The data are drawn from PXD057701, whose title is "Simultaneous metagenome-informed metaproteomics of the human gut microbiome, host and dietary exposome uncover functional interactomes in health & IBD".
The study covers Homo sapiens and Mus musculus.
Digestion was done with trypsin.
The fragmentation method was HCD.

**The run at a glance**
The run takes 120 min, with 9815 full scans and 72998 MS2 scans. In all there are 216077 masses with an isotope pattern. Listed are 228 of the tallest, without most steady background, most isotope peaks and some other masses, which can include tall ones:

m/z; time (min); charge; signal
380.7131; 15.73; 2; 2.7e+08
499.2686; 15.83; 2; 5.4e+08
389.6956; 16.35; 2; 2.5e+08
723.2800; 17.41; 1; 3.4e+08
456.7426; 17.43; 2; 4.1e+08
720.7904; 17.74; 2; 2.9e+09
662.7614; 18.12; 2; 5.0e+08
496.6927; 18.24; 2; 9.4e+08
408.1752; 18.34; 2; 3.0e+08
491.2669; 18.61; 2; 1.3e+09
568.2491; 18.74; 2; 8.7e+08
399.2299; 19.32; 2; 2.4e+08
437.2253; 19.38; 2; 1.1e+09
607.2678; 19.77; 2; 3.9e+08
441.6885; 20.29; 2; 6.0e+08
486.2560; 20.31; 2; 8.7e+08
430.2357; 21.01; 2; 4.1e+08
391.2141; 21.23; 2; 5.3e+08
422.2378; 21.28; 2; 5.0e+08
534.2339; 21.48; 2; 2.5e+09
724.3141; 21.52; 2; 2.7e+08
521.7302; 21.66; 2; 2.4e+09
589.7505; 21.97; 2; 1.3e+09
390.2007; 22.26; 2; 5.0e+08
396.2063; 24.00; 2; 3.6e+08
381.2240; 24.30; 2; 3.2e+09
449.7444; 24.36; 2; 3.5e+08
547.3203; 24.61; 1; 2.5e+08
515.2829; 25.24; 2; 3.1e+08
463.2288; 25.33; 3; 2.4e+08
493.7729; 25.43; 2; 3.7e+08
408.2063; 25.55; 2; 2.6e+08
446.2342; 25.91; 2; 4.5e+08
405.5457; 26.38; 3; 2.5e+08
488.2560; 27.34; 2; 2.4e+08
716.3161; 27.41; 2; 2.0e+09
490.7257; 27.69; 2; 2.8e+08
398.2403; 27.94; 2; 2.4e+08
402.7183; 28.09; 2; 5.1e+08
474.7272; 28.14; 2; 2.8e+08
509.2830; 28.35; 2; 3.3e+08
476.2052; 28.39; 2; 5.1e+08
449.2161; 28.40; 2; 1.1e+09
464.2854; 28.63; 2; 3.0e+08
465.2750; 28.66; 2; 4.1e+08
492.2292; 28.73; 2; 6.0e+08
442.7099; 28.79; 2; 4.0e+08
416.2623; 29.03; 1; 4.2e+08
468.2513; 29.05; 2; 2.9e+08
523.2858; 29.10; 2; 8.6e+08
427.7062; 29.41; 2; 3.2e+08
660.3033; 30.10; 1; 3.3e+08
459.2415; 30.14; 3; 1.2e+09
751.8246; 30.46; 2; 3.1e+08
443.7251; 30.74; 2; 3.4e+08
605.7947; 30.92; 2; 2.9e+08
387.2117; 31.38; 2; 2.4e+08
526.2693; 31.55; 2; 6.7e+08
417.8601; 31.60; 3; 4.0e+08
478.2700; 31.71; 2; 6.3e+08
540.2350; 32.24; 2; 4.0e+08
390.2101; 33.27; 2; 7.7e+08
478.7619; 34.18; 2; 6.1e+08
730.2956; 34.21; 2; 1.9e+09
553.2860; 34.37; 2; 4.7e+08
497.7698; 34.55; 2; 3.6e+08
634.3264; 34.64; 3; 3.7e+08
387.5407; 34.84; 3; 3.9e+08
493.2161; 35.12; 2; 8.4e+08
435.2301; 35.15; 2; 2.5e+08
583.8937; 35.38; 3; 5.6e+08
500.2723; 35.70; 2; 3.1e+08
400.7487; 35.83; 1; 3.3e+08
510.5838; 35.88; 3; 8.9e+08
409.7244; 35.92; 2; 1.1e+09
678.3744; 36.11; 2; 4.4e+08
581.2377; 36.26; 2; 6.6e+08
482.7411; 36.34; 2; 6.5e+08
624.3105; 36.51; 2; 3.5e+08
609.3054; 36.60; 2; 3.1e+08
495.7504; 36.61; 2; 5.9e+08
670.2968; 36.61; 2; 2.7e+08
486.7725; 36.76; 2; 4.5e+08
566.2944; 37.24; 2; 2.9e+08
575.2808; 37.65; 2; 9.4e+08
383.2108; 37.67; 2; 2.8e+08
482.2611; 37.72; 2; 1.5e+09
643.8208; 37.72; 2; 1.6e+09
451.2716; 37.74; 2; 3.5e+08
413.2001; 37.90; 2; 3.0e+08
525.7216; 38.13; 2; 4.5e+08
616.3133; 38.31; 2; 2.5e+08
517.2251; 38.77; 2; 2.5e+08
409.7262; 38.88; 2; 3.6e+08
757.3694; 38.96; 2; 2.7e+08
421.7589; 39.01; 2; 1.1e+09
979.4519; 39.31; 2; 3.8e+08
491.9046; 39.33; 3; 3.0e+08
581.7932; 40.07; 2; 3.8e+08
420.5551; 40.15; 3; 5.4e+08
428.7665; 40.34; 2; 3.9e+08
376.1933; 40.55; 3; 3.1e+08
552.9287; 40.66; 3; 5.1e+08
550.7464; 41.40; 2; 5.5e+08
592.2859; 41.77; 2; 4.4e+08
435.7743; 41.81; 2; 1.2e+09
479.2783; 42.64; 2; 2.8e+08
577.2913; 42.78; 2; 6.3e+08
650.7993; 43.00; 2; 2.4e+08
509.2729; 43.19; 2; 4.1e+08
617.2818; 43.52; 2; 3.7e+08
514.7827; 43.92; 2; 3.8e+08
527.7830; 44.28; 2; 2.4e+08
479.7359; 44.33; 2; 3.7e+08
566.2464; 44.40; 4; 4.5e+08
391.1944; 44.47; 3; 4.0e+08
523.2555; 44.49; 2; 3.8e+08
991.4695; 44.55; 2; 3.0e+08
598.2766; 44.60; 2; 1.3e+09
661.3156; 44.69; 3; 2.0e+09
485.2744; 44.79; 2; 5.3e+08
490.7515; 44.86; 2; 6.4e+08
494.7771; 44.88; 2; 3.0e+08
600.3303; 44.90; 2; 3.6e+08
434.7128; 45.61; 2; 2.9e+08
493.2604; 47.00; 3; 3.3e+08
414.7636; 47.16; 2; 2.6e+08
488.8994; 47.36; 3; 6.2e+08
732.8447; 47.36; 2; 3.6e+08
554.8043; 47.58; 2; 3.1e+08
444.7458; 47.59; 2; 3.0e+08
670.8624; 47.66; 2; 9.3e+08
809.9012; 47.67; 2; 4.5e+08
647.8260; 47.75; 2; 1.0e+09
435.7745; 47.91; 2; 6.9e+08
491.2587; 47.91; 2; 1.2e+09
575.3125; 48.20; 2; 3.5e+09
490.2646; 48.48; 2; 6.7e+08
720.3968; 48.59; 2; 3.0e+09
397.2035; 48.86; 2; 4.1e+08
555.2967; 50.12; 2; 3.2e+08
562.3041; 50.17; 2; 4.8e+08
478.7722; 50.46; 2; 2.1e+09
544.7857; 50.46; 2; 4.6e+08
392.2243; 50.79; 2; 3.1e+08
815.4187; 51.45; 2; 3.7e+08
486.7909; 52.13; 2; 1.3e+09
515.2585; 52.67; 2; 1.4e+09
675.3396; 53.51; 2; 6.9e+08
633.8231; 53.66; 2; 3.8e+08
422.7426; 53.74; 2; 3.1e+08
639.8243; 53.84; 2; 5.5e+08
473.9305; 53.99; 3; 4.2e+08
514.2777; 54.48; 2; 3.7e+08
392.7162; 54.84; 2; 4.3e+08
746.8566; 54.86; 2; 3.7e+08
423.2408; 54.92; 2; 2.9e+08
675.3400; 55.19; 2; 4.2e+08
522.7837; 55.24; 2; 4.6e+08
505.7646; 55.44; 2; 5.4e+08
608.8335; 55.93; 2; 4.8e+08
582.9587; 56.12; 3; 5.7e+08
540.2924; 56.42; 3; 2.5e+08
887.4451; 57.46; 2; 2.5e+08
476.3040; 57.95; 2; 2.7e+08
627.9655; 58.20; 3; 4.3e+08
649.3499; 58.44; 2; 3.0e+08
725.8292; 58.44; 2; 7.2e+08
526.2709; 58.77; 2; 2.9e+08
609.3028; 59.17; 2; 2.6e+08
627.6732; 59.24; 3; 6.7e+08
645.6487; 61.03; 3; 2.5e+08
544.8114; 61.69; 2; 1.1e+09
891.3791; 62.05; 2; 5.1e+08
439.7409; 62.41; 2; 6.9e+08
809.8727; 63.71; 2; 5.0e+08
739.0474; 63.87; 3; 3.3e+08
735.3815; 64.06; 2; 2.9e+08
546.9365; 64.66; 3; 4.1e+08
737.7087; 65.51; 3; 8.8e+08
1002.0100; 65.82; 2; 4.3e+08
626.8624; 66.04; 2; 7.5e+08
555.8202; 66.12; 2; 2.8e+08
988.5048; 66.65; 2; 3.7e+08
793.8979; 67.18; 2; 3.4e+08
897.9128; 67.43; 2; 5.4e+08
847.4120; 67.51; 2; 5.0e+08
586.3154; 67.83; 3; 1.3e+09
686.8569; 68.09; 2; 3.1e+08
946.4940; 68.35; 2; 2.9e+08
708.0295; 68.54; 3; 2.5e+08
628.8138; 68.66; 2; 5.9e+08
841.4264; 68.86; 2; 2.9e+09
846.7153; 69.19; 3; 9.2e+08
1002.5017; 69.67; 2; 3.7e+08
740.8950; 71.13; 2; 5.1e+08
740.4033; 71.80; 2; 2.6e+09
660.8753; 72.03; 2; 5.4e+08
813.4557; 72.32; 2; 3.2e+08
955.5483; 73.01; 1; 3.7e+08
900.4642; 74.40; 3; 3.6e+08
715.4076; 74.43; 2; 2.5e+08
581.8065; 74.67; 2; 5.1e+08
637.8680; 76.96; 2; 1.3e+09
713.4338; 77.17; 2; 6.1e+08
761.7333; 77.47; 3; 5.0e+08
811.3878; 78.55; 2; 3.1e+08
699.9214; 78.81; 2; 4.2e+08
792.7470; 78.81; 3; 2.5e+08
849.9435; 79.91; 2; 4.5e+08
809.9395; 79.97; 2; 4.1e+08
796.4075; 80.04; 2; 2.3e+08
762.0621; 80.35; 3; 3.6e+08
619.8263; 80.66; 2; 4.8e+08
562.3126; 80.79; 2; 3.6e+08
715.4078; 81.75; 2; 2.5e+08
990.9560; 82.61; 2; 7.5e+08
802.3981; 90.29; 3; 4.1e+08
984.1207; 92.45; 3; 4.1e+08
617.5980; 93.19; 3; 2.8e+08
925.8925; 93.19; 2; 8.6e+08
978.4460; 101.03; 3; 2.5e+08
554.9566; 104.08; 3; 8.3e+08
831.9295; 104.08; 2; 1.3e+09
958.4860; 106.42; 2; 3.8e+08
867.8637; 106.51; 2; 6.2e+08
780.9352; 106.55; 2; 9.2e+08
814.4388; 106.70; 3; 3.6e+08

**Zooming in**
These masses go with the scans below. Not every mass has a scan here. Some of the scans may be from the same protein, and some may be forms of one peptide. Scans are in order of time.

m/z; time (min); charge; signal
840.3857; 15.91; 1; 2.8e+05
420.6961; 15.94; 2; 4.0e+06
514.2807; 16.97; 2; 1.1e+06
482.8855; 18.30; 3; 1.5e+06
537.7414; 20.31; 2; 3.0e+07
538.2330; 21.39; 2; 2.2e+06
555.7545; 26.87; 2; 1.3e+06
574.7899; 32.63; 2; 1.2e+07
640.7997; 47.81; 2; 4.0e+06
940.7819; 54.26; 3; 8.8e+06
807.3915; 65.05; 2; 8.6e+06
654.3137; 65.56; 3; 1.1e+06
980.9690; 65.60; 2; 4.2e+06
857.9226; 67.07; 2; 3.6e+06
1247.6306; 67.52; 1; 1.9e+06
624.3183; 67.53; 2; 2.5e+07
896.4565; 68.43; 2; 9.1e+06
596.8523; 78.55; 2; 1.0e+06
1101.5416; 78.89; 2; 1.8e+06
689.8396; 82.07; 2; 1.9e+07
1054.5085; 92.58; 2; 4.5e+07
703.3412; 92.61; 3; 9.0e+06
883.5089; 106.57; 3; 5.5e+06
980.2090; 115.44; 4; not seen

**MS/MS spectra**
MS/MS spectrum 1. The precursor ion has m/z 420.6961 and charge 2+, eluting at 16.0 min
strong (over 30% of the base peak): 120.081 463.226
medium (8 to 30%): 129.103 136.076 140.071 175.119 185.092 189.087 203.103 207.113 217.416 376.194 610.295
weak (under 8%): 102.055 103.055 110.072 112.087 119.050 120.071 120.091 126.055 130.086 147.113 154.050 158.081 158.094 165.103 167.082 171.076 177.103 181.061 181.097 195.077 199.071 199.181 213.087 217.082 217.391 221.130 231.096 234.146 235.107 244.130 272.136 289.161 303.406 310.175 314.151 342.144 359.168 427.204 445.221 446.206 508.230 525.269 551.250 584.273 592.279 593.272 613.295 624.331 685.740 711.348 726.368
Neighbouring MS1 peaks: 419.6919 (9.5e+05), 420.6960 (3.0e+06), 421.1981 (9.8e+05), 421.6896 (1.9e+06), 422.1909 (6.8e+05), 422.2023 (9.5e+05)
Interpretation: ETFSSNR
Confidence: almost certain, 98%
Close rivals: nothing close
From: Protein Z-dependent protease inhibitor (Serpina10, Q8R121, Mus musculus)
Assignments: 175.119: y1 +R | 289.161: y2 +N | 376.194: y3 +S | 463.226: y4 +S | 610.295: y5 +F | 711.348: y6 +T | 231.096: b2 +ET | 158.094: y1-NH3 | 272.136: y2-NH3 | 359.168: y3-NH3 | 592.279: y5-H2O | 593.272: y5-NH3 | 213.087: b2-H2O | 102.055: a1 | 203.103: a2 | 207.113: internal FS-CO | 235.107: internal FS | 112.087: imm(R-NH3) | 120.081: imm(F)

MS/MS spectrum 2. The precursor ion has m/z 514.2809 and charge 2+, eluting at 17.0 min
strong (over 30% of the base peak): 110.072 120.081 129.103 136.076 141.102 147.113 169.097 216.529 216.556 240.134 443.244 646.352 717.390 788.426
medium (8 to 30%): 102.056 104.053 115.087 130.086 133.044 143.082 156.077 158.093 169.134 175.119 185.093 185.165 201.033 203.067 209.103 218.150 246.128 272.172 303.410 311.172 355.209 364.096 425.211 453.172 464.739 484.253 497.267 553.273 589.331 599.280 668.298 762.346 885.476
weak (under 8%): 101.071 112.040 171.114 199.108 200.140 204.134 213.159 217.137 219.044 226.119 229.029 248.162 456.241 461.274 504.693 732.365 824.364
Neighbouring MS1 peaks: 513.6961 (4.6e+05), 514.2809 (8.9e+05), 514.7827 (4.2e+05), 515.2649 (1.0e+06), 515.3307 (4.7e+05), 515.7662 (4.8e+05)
Interpretation: unknown

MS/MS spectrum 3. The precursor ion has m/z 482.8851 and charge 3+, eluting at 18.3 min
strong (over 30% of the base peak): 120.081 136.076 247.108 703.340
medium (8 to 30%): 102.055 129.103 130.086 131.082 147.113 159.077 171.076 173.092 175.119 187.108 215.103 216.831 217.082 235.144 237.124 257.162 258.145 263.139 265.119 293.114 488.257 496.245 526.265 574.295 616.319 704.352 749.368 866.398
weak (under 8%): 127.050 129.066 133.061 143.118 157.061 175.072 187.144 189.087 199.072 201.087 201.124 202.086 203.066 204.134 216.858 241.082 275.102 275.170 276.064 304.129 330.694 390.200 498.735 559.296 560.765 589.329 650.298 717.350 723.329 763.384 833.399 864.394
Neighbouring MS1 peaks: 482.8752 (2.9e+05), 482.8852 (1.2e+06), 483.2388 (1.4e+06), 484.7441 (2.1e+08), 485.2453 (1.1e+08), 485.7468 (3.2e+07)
Interpretation: EYGTYEN(+0.98)AKDQK
Confidence: almost certain, 99%
Close rivals: nothing close
From: Carbonic anhydrase 6 (Ca6, P18761, Mus musculus)
Assignments: 147.113: y1 +K | 275.170: y2 +Q | 390.200: y3 +D | 589.329: y5 +AK | 704.352: y6 +N(+0.98) | 833.399: y7 +E | 498.735: y8²⁺ +Y | 293.114: b2 +EY | 129.103: y1-H2O | 130.086: y1-NH3 | 257.162: y2-H2O | 258.145: y2-NH3 | 650.298: y11-H2O²⁺ | 275.102: b2-H2O | 102.055: a1 | 265.119: a2 | 136.076: imm(Y)

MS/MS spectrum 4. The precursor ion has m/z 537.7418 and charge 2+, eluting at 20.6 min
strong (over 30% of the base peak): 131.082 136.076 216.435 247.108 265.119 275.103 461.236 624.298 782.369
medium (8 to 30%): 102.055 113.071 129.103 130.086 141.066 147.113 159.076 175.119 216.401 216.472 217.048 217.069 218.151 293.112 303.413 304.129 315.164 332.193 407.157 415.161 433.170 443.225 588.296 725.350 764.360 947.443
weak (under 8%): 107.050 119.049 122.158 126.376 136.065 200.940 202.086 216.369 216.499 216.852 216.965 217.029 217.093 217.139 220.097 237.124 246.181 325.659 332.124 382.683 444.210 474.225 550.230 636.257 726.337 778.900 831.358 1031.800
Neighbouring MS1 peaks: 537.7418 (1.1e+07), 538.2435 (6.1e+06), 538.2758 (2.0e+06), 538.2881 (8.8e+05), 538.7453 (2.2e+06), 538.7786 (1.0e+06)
Compared with scan 3, the neutral mass is about 372.16 Da lighter. Shared peaks include scan 3's b2 and y1. Shifted by that mass: that scan's y6 to 332.193 (y3 here), y7 to 461.236 (y4 here).
Interpretation: EYGTYENAK
Confidence: almost certain, 99%
Close rivals: nothing close
From: Carbonic anhydrase 6 (Ca6, P18761, Mus musculus)
Assignments: 147.113: y1 +K | 218.151: y2 +A | 332.193: y3 +N | 461.236: y4 +E | 624.298: y5 +Y | 725.350: y6 +T | 782.369: y7 +G | 293.112: b2 +EY | 129.103: y1-H2O | 130.086: y1-NH3 | 315.164: y3-NH3 | 443.225: y4-H2O | 444.210: y4-NH3 | 764.360: y7-H2O | 382.683: y7-H2O²⁺ | 275.103: b2-H2O | 332.124: b3-H2O | 433.170: b4-H2O | 102.055: a1 | 265.119: a2 | 131.082: internal GT-CO | 141.066: internal GT-H2O | 159.076: internal GT | 407.157: internal YEN | 136.076: imm(Y)

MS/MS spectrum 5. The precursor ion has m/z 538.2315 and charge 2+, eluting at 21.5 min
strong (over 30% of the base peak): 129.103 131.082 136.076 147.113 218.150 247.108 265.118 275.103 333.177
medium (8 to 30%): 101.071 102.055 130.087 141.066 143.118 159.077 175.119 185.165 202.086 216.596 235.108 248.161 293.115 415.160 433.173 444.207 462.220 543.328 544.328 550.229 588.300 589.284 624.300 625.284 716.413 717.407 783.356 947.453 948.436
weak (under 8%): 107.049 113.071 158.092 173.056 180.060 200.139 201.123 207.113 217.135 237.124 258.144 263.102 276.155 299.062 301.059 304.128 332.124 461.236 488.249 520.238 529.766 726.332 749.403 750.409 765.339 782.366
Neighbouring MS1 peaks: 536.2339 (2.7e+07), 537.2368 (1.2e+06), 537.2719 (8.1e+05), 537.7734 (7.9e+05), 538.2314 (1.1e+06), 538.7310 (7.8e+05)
Against scan 4, the neutral mass is about 0.98 Da heavier. Shared peaks include that scan's b2, y1 and y2. Shifted by that mass: scan 4's y3 to 333.177, y4 to 462.220, y5 to 625.284, y6 to 726.332, y7 to 783.356.
Interpretation: EYGTYEN(+0.98)AK
Confidence: almost certain, 99%
Close rivals: nothing close
From: Carbonic anhydrase 6 (Ca6, P18761, Mus musculus)
Assignments: 147.113: y1 +K | 218.150: y2 +A | 333.177: y3 +N(+0.98) | 462.220: y4 +E | 625.284: y5 +Y | 726.332: y6 +T | 783.356: y7 +G | 293.115: b2 +EY | 129.103: y1-H2O | 130.087: y1-NH3 | 200.139: y2-H2O | 201.123: y2-NH3 | 444.207: y4-H2O | 765.339: y7-H2O | 275.103: b2-H2O | 332.124: b3-H2O | 433.173: b4-H2O | 102.055: a1 | 265.118: a2 | 131.082: internal GT-CO | 141.066: internal GT-H2O | 159.077: internal GT | 136.076: imm(Y)

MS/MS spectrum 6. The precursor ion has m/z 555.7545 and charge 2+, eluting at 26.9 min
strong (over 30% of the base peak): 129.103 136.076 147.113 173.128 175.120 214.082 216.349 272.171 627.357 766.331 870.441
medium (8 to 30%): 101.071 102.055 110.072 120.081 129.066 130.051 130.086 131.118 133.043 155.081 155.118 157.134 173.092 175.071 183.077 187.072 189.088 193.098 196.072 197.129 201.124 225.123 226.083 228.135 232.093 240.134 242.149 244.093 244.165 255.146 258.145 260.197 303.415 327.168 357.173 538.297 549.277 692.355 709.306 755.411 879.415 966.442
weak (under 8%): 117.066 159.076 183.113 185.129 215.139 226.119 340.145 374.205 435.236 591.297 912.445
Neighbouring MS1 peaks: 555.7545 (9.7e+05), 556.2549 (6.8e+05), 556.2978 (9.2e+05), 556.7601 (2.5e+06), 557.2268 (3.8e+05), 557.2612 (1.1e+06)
Interpretation: GSSLGC(+57.02)NYPR
Confidence: almost certain, 99%
Close rivals: nothing close
From: Chymotrypsin-like elastase family member 2A (Cela2a, P05208, Mus musculus)
Assignments: 175.120: y1 +R | 272.171: y2 +P | 435.236: y3 +Y | 549.277: y4 +N | 709.306: y5 +C(+57.02) | 766.331: y6 +G | 879.415: y7 +L | 966.442: y8 +S | 232.093: b3 +GSS | 255.146: y2-NH3 | 214.082: b3-H2O | 327.168: b4-H2O | 117.066: a2 | 240.134: internal SLG-H2O | 258.145: internal SLG | 133.043: imm(C(cam)) | 136.076: imm(Y)

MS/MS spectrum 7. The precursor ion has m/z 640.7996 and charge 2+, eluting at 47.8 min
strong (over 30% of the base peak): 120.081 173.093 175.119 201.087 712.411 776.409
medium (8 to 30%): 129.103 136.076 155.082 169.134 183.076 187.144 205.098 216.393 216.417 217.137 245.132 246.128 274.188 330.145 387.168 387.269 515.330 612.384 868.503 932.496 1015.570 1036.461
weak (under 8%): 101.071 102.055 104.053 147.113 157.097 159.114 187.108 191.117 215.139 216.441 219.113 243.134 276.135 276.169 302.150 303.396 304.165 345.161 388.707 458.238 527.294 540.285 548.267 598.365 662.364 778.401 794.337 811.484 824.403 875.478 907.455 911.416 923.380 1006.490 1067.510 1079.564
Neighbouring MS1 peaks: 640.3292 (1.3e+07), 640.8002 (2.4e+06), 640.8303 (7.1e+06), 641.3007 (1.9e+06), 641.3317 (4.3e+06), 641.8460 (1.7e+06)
Interpretation: LMIEMDGTENK
Confidence: more likely than not, 80%
Close rivals: anything else - less likely, 20%
From: Alpha-enolase (Eno1, P17182, Mus musculus), if the peptide is right
Assignments: 147.113: y1 +K | 548.267: y5 | 794.337: y7 +MD | 923.380: y8 +E | 1036.461: y9 +I | 245.132: b2 +LM | 129.103: y1-H2O | 217.137: a2 | 102.055: imm(E) | 104.053: imm(M)
Further peaks fit a co-eluting peptide: EAFGVNM(+15.99)QIVR (2+), giving 175.119: y1 | 201.087: b2 | 274.188: y2 | 387.269: y3 | 515.330: y4 | 662.364: y5 | 776.409: y6 | 875.478: y7 | 932.496: y8 | 1079.564: y9

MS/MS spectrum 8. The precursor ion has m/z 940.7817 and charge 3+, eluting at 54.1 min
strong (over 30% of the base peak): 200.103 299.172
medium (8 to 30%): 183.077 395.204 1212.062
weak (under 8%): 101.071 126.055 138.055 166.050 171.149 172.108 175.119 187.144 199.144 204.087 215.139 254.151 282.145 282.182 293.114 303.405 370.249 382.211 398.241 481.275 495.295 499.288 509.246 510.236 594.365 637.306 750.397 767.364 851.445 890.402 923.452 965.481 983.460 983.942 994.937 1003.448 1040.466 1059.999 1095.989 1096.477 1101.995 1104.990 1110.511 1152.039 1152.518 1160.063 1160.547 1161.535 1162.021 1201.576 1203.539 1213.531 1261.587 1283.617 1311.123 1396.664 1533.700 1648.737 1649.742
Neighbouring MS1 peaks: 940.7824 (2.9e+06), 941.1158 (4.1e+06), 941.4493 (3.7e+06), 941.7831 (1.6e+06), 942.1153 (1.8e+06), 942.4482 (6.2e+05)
Interpretation: AQVVTIENSVMDHNN(+203.08)NTIQNGYR
Confidence: about even, 45%
Close rivals: AQVVTIENSVMDHN(+203.08)NNTIQNGYR - about even, 40%; anything else - less likely, 15%
The site of the modification is ambiguous.
From: Carbonic anhydrase 6 (Ca6, P18761, Mus musculus)
Assignments for the leading candidate: 175.119: y1 +R | 395.204: y3 +GY | 509.246: y4 +N | 637.306: y5 +Q | 750.397: y6 +I | 851.445: y7 +T | 965.481: y8 +N | 1396.664: y10 +NN(+203.08) | 1533.700: y11 +H | 767.364: y11²⁺ | 1648.737: y12 +D | 890.402: y13²⁺ +M | 1040.466: y16²⁺ +NSV | 1104.990: y17²⁺ +E | 1161.535: y18²⁺ +I | 1212.062: y19²⁺ +T | 1261.587: y20²⁺ +V | 1311.123: y21²⁺ +V | 200.103: b2 +AQ | 299.172: b3 +V | 398.241: b4 +V | 499.288: b5 +T | 1095.989: y17-H2O²⁺ | 1096.477: y17-NH3²⁺ | 1152.518: y18-H2O²⁺ | 1203.539: y19-NH3²⁺ | 183.077: b2-NH3 | 282.145: b3-NH3 | 481.275: b5-H2O | 594.365: b6-H2O | 172.108: a2 | 370.249: a4 | 171.149: internal VV-CO | 187.144: internal TI-CO | 199.144: internal VV | 215.139: internal TI | 101.071: imm(Q) | 1649.742: y12 M+1

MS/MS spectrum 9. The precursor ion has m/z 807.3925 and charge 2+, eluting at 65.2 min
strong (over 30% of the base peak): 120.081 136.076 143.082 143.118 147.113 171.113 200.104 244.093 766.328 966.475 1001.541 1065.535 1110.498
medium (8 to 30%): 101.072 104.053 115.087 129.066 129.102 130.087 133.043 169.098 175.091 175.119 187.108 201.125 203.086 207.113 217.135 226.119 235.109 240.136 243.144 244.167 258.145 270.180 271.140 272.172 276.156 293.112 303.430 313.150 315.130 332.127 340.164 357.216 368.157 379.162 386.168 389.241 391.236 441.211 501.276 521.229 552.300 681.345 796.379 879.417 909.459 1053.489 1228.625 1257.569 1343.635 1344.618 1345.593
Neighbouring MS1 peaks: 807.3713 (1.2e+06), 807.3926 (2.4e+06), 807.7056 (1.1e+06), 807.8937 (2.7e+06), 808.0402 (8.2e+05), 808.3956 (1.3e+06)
Relative to scan 6, this peptide measures about 503.28 Da heavier. Recurring here: scan 6's y1, y2, y6 and y7.
Interpretation: GIVSFGSSLGC(+57.02)NYPR
Confidence: almost certain, 99%
Close rivals: nothing close
From: Chymotrypsin-like elastase family member 2A (Cela2a, P05208, Mus musculus)
Assignments: 175.119: y1 +R | 272.172: y2 +P | 766.328: y6 | 879.417: y7 +L | 1053.489: y9 +SS | 1110.498: y10 +G | 1257.569: y11 +F | 1344.618: y12 +S | 171.113: b2 +GI | 270.180: b3 +V | 357.216: b4 +S | 143.118: a2 | 240.136: internal SLG-H2O | 258.145: internal SLG | 379.162: internal SFGS | 120.081: imm(F) | 133.043: imm(C(cam)) | 136.076: imm(Y)

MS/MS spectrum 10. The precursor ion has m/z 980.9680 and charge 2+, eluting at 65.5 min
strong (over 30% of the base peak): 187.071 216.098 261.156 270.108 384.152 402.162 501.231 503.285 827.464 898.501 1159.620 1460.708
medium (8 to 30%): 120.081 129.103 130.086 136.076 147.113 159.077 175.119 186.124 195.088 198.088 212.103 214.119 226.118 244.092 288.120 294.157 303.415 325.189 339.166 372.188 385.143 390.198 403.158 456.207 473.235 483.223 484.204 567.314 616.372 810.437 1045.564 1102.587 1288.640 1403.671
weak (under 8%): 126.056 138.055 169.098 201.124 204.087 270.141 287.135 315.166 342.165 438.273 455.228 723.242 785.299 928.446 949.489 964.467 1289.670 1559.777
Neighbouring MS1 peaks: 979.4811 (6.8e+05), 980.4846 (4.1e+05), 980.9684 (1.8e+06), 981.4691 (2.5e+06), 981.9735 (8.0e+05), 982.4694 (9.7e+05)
Interpretation: DATNVGDEGGFAPNILENK
Confidence: almost certain, 99%
Close rivals: nothing close
From: Alpha-enolase (Eno1, P17182, Mus musculus)
Assignments: 147.113: y1 +K | 261.156: y2 +N | 390.198: y3 +E | 503.285: y4 +L | 616.372: y5 +I | 827.464: y7 +PN | 898.501: y8 +A | 1045.564: y9 +F | 1102.587: y10 +G | 1159.620: y11 +G | 1288.640: y12 +E | 1403.671: y13 +D | 1460.708: y14 +G | 1559.777: y15 +V | 187.071: b2 +DA | 288.120: b3 +T | 402.162: b4 +N | 501.231: b5 +V | 129.103: y1-H2O | 130.086: y1-NH3 | 372.188: y3-H2O | 810.437: y7-NH3 | 270.108: b3-H2O | 384.152: b4-H2O | 483.223: b5-H2O | 484.204: b5-NH3 | 785.299: b8-NH3 | 159.077: a2 | 473.235: a5 | 169.098: internal AP | 186.124: internal NV-CO | 198.088: internal TN-H2O | 212.103: internal PN | 214.119: internal NV | 216.098: internal TN | 244.092: internal EN | 287.135: internal ATN | 315.166: internal TNV | 325.189: internal PNI | 438.273: internal PNIL | 567.314: internal PNILE | 120.081: imm(F)

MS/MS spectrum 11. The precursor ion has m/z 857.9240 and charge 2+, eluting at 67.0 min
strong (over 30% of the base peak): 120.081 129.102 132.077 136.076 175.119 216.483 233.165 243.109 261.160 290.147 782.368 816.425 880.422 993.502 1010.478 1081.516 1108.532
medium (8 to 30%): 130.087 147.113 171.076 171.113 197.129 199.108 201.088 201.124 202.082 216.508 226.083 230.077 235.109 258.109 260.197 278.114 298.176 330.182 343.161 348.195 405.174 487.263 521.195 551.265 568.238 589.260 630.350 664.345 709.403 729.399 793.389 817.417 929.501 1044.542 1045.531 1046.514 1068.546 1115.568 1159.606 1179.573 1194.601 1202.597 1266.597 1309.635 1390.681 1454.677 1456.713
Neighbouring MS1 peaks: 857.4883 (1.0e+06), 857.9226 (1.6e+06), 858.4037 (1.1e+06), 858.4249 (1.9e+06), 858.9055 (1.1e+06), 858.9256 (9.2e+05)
Interpretation: LFSTSADLSELSAM(+15.99)AR
Confidence: almost certain, 99%
Close rivals: nothing close
From: Protein Z-dependent protease inhibitor (Serpina10, Q8R121, Mus musculus)
Assignments: 175.119: y1 +R | 551.265: y5 | 664.345: y6 +L | 793.389: y7 +E | 880.422: y8 +S | 993.502: y9 +L | 1108.532: y10 +D | 1179.573: y11 +A | 1266.597: y12 +S | 1454.677: y14 +ST | 261.160: b2 +LF | 348.195: b3 +S | 487.263: y5-CH4SO | 816.425: y8-CH4SO | 929.501: y9-CH4SO | 1115.568: y11-CH4SO | 1202.597: y12-CH4SO | 1390.681: y14-CH4SO | 330.182: b3-H2O | 817.417: b8-H2O | 233.165: a2 | 120.081: imm(F)

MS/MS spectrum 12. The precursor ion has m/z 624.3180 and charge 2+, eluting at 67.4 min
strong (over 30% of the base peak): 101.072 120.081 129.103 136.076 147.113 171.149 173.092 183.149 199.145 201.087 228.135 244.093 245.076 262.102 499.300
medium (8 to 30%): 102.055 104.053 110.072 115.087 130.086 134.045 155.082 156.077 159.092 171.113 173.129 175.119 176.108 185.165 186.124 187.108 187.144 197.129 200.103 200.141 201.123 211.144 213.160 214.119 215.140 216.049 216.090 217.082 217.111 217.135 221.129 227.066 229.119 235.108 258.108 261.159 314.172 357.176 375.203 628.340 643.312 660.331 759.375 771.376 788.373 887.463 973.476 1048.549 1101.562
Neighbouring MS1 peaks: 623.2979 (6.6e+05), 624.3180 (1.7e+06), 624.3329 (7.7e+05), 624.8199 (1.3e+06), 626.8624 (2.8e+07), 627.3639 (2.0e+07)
Interpretation: VVEANFLNVQD
Confidence: almost certain, 99%
Close rivals: nothing close
From: Carbonic anhydrase 6 (Ca6, P18761, Mus musculus)
Assignments: 134.045: y1 +D | 262.102: y2 +Q | 199.145: b2 +VV | 660.331: b6 | 887.463: b8 +LN | 244.093: y2-H2O | 245.076: y2-NH3 | 643.312: b6-NH3 | 171.149: a2 | 375.203: internal NFL | 101.072: imm(Q) | 102.055: imm(E) | 120.081: imm(F)

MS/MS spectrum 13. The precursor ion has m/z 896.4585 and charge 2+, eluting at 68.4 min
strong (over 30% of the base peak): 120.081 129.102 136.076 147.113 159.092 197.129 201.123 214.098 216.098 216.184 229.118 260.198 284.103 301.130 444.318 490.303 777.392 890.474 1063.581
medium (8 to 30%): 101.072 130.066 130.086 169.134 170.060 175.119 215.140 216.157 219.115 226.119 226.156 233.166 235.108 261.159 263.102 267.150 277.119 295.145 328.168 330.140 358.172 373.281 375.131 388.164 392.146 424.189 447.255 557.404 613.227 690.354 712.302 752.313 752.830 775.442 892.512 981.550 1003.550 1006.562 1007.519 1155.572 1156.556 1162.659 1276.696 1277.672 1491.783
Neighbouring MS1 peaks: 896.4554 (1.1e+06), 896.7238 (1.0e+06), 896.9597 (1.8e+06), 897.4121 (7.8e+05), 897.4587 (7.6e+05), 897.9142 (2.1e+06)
Interpretation: WNSQNVGNGYDIALIK
Confidence: almost certain, 99%
Close rivals: nothing close
From: Chymotrypsin-like elastase family member 2A (Cela2a, P05208, Mus musculus)
Assignments: 147.113: y1 +K | 260.198: y2 +I | 373.281: y3 +L | 444.318: y4 +A | 557.404: y5 +I | 892.512: y8 +GYD | 1006.562: y9 +N | 1063.581: y10 +G | 1162.659: y11 +V | 1276.696: y12 +N | 1491.783: y14 +SQ | 301.130: b2 +WN | 388.164: b3 +S | 129.102: y1-H2O | 130.086: y1-NH3 | 284.103: b2-NH3 | 712.302: b6-NH3 | 201.123: internal DI-CO | 216.098: internal SQ | 229.118: internal DI | 330.140: internal NSQ | 101.072: imm(Q) | 136.076: imm(Y) | 159.092: imm(W)

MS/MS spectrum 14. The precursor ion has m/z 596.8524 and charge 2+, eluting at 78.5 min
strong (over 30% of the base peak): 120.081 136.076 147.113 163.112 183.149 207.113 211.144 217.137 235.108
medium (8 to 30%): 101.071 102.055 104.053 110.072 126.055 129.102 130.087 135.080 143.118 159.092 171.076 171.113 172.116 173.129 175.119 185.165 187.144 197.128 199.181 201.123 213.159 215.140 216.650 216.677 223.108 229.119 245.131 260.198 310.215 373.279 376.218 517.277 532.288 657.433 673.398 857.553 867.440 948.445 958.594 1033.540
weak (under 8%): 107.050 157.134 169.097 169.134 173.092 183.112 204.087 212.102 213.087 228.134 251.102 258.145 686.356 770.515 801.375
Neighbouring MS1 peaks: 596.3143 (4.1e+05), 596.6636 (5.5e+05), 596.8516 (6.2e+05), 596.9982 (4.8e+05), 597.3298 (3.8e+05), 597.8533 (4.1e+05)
Interpretation: SFTSLNGLLLK
Confidence: almost certain, 99%
Close rivals: nothing close
From: BPI fold-containing family A member 2 (Bpifa2, P07743, Mus musculus)
Assignments: 147.113: y1 +K | 260.198: y2 +L | 373.279: y3 +L | 657.433: y6 +NGL | 770.515: y7 +L | 857.553: y8 +S | 958.594: y9 +T | 235.108: b2 +SF | 129.102: y1-H2O | 130.087: y1-NH3 | 207.113: a2 | 120.081: imm(F)

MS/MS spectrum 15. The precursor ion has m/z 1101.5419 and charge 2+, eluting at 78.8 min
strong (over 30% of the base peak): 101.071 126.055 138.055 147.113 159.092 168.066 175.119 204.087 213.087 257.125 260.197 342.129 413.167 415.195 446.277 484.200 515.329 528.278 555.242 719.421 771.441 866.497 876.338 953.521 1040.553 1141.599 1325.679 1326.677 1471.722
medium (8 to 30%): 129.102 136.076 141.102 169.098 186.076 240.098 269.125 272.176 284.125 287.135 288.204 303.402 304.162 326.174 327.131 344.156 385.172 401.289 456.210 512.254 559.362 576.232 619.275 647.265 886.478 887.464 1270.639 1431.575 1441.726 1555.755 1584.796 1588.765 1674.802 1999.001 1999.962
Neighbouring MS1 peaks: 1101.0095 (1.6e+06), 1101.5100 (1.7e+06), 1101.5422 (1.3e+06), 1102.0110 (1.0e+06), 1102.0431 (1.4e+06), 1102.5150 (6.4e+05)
Interpretation: ASQQLSN(+203.08)ETSSFGFNLLR
Confidence: more likely than not, 75%
Close rivals: ASQQLS(+203.08)NETSSFGFNLLR - less likely, 15%
The site of the modification is ambiguous.
From: Protein Z-dependent protease inhibitor (Serpina10, Q8R121, Mus musculus)
Assignments for the leading candidate: 175.119: y1 +R | 288.204: y2 +L | 401.289: y3 +L | 515.329: y4 +N | 719.421: y6 +GF | 866.497: y7 +F | 953.521: y8 +S | 1040.553: y9 +S | 1141.599: y10 +T | 1270.639: y11 +E | 1674.802: y13 +SN(+203.08) | 287.135: b3 +ASQ | 415.195: b4 +Q | 528.278: b5 +L | 269.125: b3-H2O | 344.156: internal SQQ | 101.071: imm(Q)

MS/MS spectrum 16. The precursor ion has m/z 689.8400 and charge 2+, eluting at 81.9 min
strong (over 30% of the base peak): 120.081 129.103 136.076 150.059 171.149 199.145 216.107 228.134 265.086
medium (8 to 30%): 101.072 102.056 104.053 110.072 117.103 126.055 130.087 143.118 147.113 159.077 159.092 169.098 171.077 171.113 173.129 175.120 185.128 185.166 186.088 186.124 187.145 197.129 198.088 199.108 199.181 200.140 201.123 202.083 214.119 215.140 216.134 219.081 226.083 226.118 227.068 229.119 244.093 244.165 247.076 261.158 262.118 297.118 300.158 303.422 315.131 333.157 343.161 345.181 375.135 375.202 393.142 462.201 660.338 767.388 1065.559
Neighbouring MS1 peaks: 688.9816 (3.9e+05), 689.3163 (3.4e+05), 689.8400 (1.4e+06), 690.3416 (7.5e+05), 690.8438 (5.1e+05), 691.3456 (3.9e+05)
Compared with scan 12, the neutral mass is about 131.04 Da heavier. Recurring here: scan 12's b2 and b6. Moved by the same mass: scan 12's y1 to 265.086 (y2 here), y2 to 393.142 (y3 here).
Interpretation: VVEANFLNVQDM
Confidence: more likely than not, 80%
Close rivals: anything else - less likely, 20%
From: Carbonic anhydrase 6 (Ca6, P18761, Mus musculus), if the peptide is right
Assignments: 150.059: y1 +M | 265.086: y2 +D | 393.142: y3 +Q | 199.145: b2 +VV | 660.338: b6 | 247.076: y2-H2O | 375.135: y3-H2O | 171.149: a2 | 297.118: internal EAN-H2O | 300.158: internal VEA | 315.131: internal EAN | 333.157: internal ANF | 343.161: internal VQD | 375.202: internal NFL | 462.201: internal EANF | 101.072: imm(Q) | 102.056: imm(E) | 104.053: imm(M) | 120.081: imm(F)

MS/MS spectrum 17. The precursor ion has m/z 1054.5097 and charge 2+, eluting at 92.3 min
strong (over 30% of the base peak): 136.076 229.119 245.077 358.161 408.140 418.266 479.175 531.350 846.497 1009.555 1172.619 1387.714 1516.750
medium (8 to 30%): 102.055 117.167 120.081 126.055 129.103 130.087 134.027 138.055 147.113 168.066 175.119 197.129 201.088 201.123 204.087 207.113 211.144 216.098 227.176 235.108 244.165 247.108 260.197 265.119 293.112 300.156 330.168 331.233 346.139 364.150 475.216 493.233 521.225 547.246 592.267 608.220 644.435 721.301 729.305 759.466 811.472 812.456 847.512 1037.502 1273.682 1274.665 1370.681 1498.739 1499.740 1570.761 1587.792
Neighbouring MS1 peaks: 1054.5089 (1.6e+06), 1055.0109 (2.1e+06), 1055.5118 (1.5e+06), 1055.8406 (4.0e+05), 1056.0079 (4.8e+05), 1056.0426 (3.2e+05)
Interpretation: IDEYAENTYYSDIISALK
Confidence: almost certain, 99%
Close rivals: nothing close
From: Carbonic anhydrase 6 (Ca6, P18761, Mus musculus)
Assignments: 147.113: y1 +K | 260.197: y2 +L | 331.233: y3 +A | 418.266: y4 +S | 531.350: y5 +I | 644.435: y6 +I | 759.466: y7 +D | 846.497: y8 +S | 1009.555: y9 +Y | 1172.619: y10 +Y | 1273.682: y11 +T | 1387.714: y12 +N | 1516.750: y13 +E | 1587.792: y14 +A | 229.119: b2 +ID | 358.161: b3 +E | 521.225: b4 +Y | 592.267: b5 +A | 721.301: b6 +E | 129.103: y1-H2O | 130.087: y1-NH3 | 1370.681: y12-NH3 | 1498.739: y13-H2O | 1499.740: y13-NH3 | 1570.761: y14-NH3 | 201.123: a2 | 330.168: a3 | 493.233: a4 | 201.088: internal AE | 207.113: internal YA-CO | 216.098: internal NT | 227.176: internal II | 235.108: internal YA | 245.077: internal DE | 247.108: internal TY-H2O | 265.119: internal TY | 293.112: internal EY | 346.139: internal EYA-H2O | 364.150: internal EYA | 408.140: internal DEY | 479.175: internal DEYA | 102.055: imm(E) | 136.076: imm(Y)

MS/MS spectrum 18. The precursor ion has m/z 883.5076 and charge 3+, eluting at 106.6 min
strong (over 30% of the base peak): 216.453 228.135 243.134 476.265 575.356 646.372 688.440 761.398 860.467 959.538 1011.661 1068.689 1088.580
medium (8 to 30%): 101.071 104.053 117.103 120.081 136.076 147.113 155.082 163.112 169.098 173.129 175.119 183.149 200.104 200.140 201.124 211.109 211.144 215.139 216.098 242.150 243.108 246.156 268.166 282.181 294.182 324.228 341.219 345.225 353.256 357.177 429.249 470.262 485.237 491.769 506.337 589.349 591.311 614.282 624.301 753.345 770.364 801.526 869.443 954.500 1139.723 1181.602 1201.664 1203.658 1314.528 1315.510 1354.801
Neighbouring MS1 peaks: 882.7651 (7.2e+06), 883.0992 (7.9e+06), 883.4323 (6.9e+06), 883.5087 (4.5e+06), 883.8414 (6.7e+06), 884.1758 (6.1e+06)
Interpretation: VQIEN(+0.98)GLNLQALSQAGPLILPALFK
Confidence: more likely than not, 70%
Close rivals: VQIENGLN(+0.98)LQALSQAGPLILPALFK - less likely, 25%
The site of the modification is ambiguous.
From: Protein Z-dependent protease inhibitor (Serpina10, Q8R121, Mus musculus)
Assignments for the leading candidate: 147.113: y1 +K | 294.182: y2 +F | 575.356: y5 +PAL | 688.440: y6 +L | 801.526: y7 +I | 1011.661: y9 +PL | 506.337: y9²⁺ | 1068.689: y10 +G | 1139.723: y11 +A | 1354.801: y13 +SQ | 228.135: b2 +VQ | 341.219: b3 +I | 470.262: b4 +E | 869.443: b8 | 211.109: b2-NH3 | 624.301: b6-H2O | 200.140: a2 | 268.166: internal GPL | 282.181: internal LPA | 324.228: internal PLI | 429.249: internal PALF | 101.071: imm(Q) | 120.081: imm(F)

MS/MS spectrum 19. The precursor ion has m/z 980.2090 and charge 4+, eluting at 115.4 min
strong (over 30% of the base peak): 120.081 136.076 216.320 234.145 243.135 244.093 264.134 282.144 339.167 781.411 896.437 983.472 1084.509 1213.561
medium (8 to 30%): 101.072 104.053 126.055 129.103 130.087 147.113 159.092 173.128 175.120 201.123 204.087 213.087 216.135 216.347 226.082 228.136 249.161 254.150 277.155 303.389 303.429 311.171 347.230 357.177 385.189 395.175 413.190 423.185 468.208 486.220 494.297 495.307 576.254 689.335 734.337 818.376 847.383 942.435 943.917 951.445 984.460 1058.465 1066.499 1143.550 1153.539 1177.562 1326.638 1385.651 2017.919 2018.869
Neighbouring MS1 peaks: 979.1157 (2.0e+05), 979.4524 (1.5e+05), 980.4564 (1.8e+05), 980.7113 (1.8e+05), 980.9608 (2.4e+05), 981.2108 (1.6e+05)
Interpretation: ENLEFTMTNNGHTVSIDLPPSMYLETSDGTEFISK
Confidence: highly likely, 90%
Close rivals: nothing close
From: Carbonic anhydrase 6 (Ca6, P18761, Mus musculus)
Assignments: 147.113: y1 +K | 234.145: y2 +S | 347.230: y3 +I | 494.297: y4 +F | 781.411: y7 +GTE | 896.437: y8 +D | 983.472: y9 +S | 1084.509: y10 +T | 1213.561: y11 +E | 1326.638: y12 +L | 951.445: y17²⁺ | 244.093: b2 +EN | 357.177: b3 +L | 486.220: b4 +E | 734.337: b6 +FT | 129.103: y1-H2O | 130.087: y1-NH3 | 216.135: y2-H2O | 1066.499: y10-H2O | 942.435: y17-H2O²⁺ | 226.082: b2-H2O | 339.167: b3-H2O | 468.208: b4-H2O | 943.917: b17-NH3²⁺ | 173.128: internal TV-CO | 201.123: internal TV | 228.136: internal NL | 243.135: internal LE | 249.161: internal YL-CO | 264.134: internal PPS-H2O | 277.155: internal YL | 282.144: internal PPS | 689.335: internal PPSMYL | 104.053: imm(M) | 120.081: imm(F) | 136.076: imm(Y)

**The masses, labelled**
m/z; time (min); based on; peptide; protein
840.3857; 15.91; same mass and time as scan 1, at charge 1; ETFSSNR; Serpina10
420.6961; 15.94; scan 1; ETFSSNR; Serpina10
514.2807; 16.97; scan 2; unknown; -
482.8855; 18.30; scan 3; EYGTYEN(+0.98)AKDQK; Ca6
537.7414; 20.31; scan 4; EYGTYENAK; Ca6
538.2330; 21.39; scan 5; EYGTYEN(+0.98)AK; Ca6
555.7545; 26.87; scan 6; GSSLGC(+57.02)NYPR; Cela2a
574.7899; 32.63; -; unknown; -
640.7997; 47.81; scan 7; LMIEMDGTENK (uncertain); Eno1, if the peptide is right
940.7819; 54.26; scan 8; AQVVTIENSVMDHNN(+203.08)NTIQNGYR (site uncertain); Ca6
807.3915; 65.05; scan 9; GIVSFGSSLGC(+57.02)NYPR; Cela2a
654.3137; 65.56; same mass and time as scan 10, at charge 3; DATNVGDEGGFAPNILENK; Eno1
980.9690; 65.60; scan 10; DATNVGDEGGFAPNILENK; Eno1
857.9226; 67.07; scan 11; LFSTSADLSELSAM(+15.99)AR; Serpina10
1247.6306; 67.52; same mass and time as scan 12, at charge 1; VVEANFLNVQD; Ca6
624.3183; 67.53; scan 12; VVEANFLNVQD; Ca6
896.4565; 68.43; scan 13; WNSQNVGNGYDIALIK; Cela2a
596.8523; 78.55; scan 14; SFTSLNGLLLK; Bpifa2
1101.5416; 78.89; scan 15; ASQQLSN(+203.08)ETSSFGFNLLR (site uncertain); Serpina10
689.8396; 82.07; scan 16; VVEANFLNVQDM (uncertain); Ca6, if the peptide is right
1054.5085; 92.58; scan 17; IDEYAENTYYSDIISALK; Ca6
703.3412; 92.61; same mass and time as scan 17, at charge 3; IDEYAENTYYSDIISALK; Ca6
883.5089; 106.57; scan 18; VQIEN(+0.98)GLNLQALSQAGPLILPALFK (site uncertain); Serpina10
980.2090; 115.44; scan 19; ENLEFTMTNNGHTVSIDLPPSMYLETSDGTEFISK; Ca6

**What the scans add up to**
- Scans 1, 11, 15 and 18: 4 peptides of Protein Z-dependent protease inhibitor (Serpina10, Q8R121, Mus musculus). These scans cover residues 75-92, 126-150, 154-160 and 364-379 of its 448 residues.
- Scans 3, 4, 5, 8, 12, 17 and 19: 6 peptides of Carbonic anhydrase 6 (Ca6, P18761, Mus musculus). These scans cover residues 73-107, 144-155, 167-184, 241-263 and 272-282 of its 317 residues. Scan 16 may belong here too.
- Scans 6, 9 and 13: 3 peptides of Chymotrypsin-like elastase family member 2A (Cela2a, P05208, Mus musculus). These scans cover residues 113-128 and 235-249 of its 271 residues.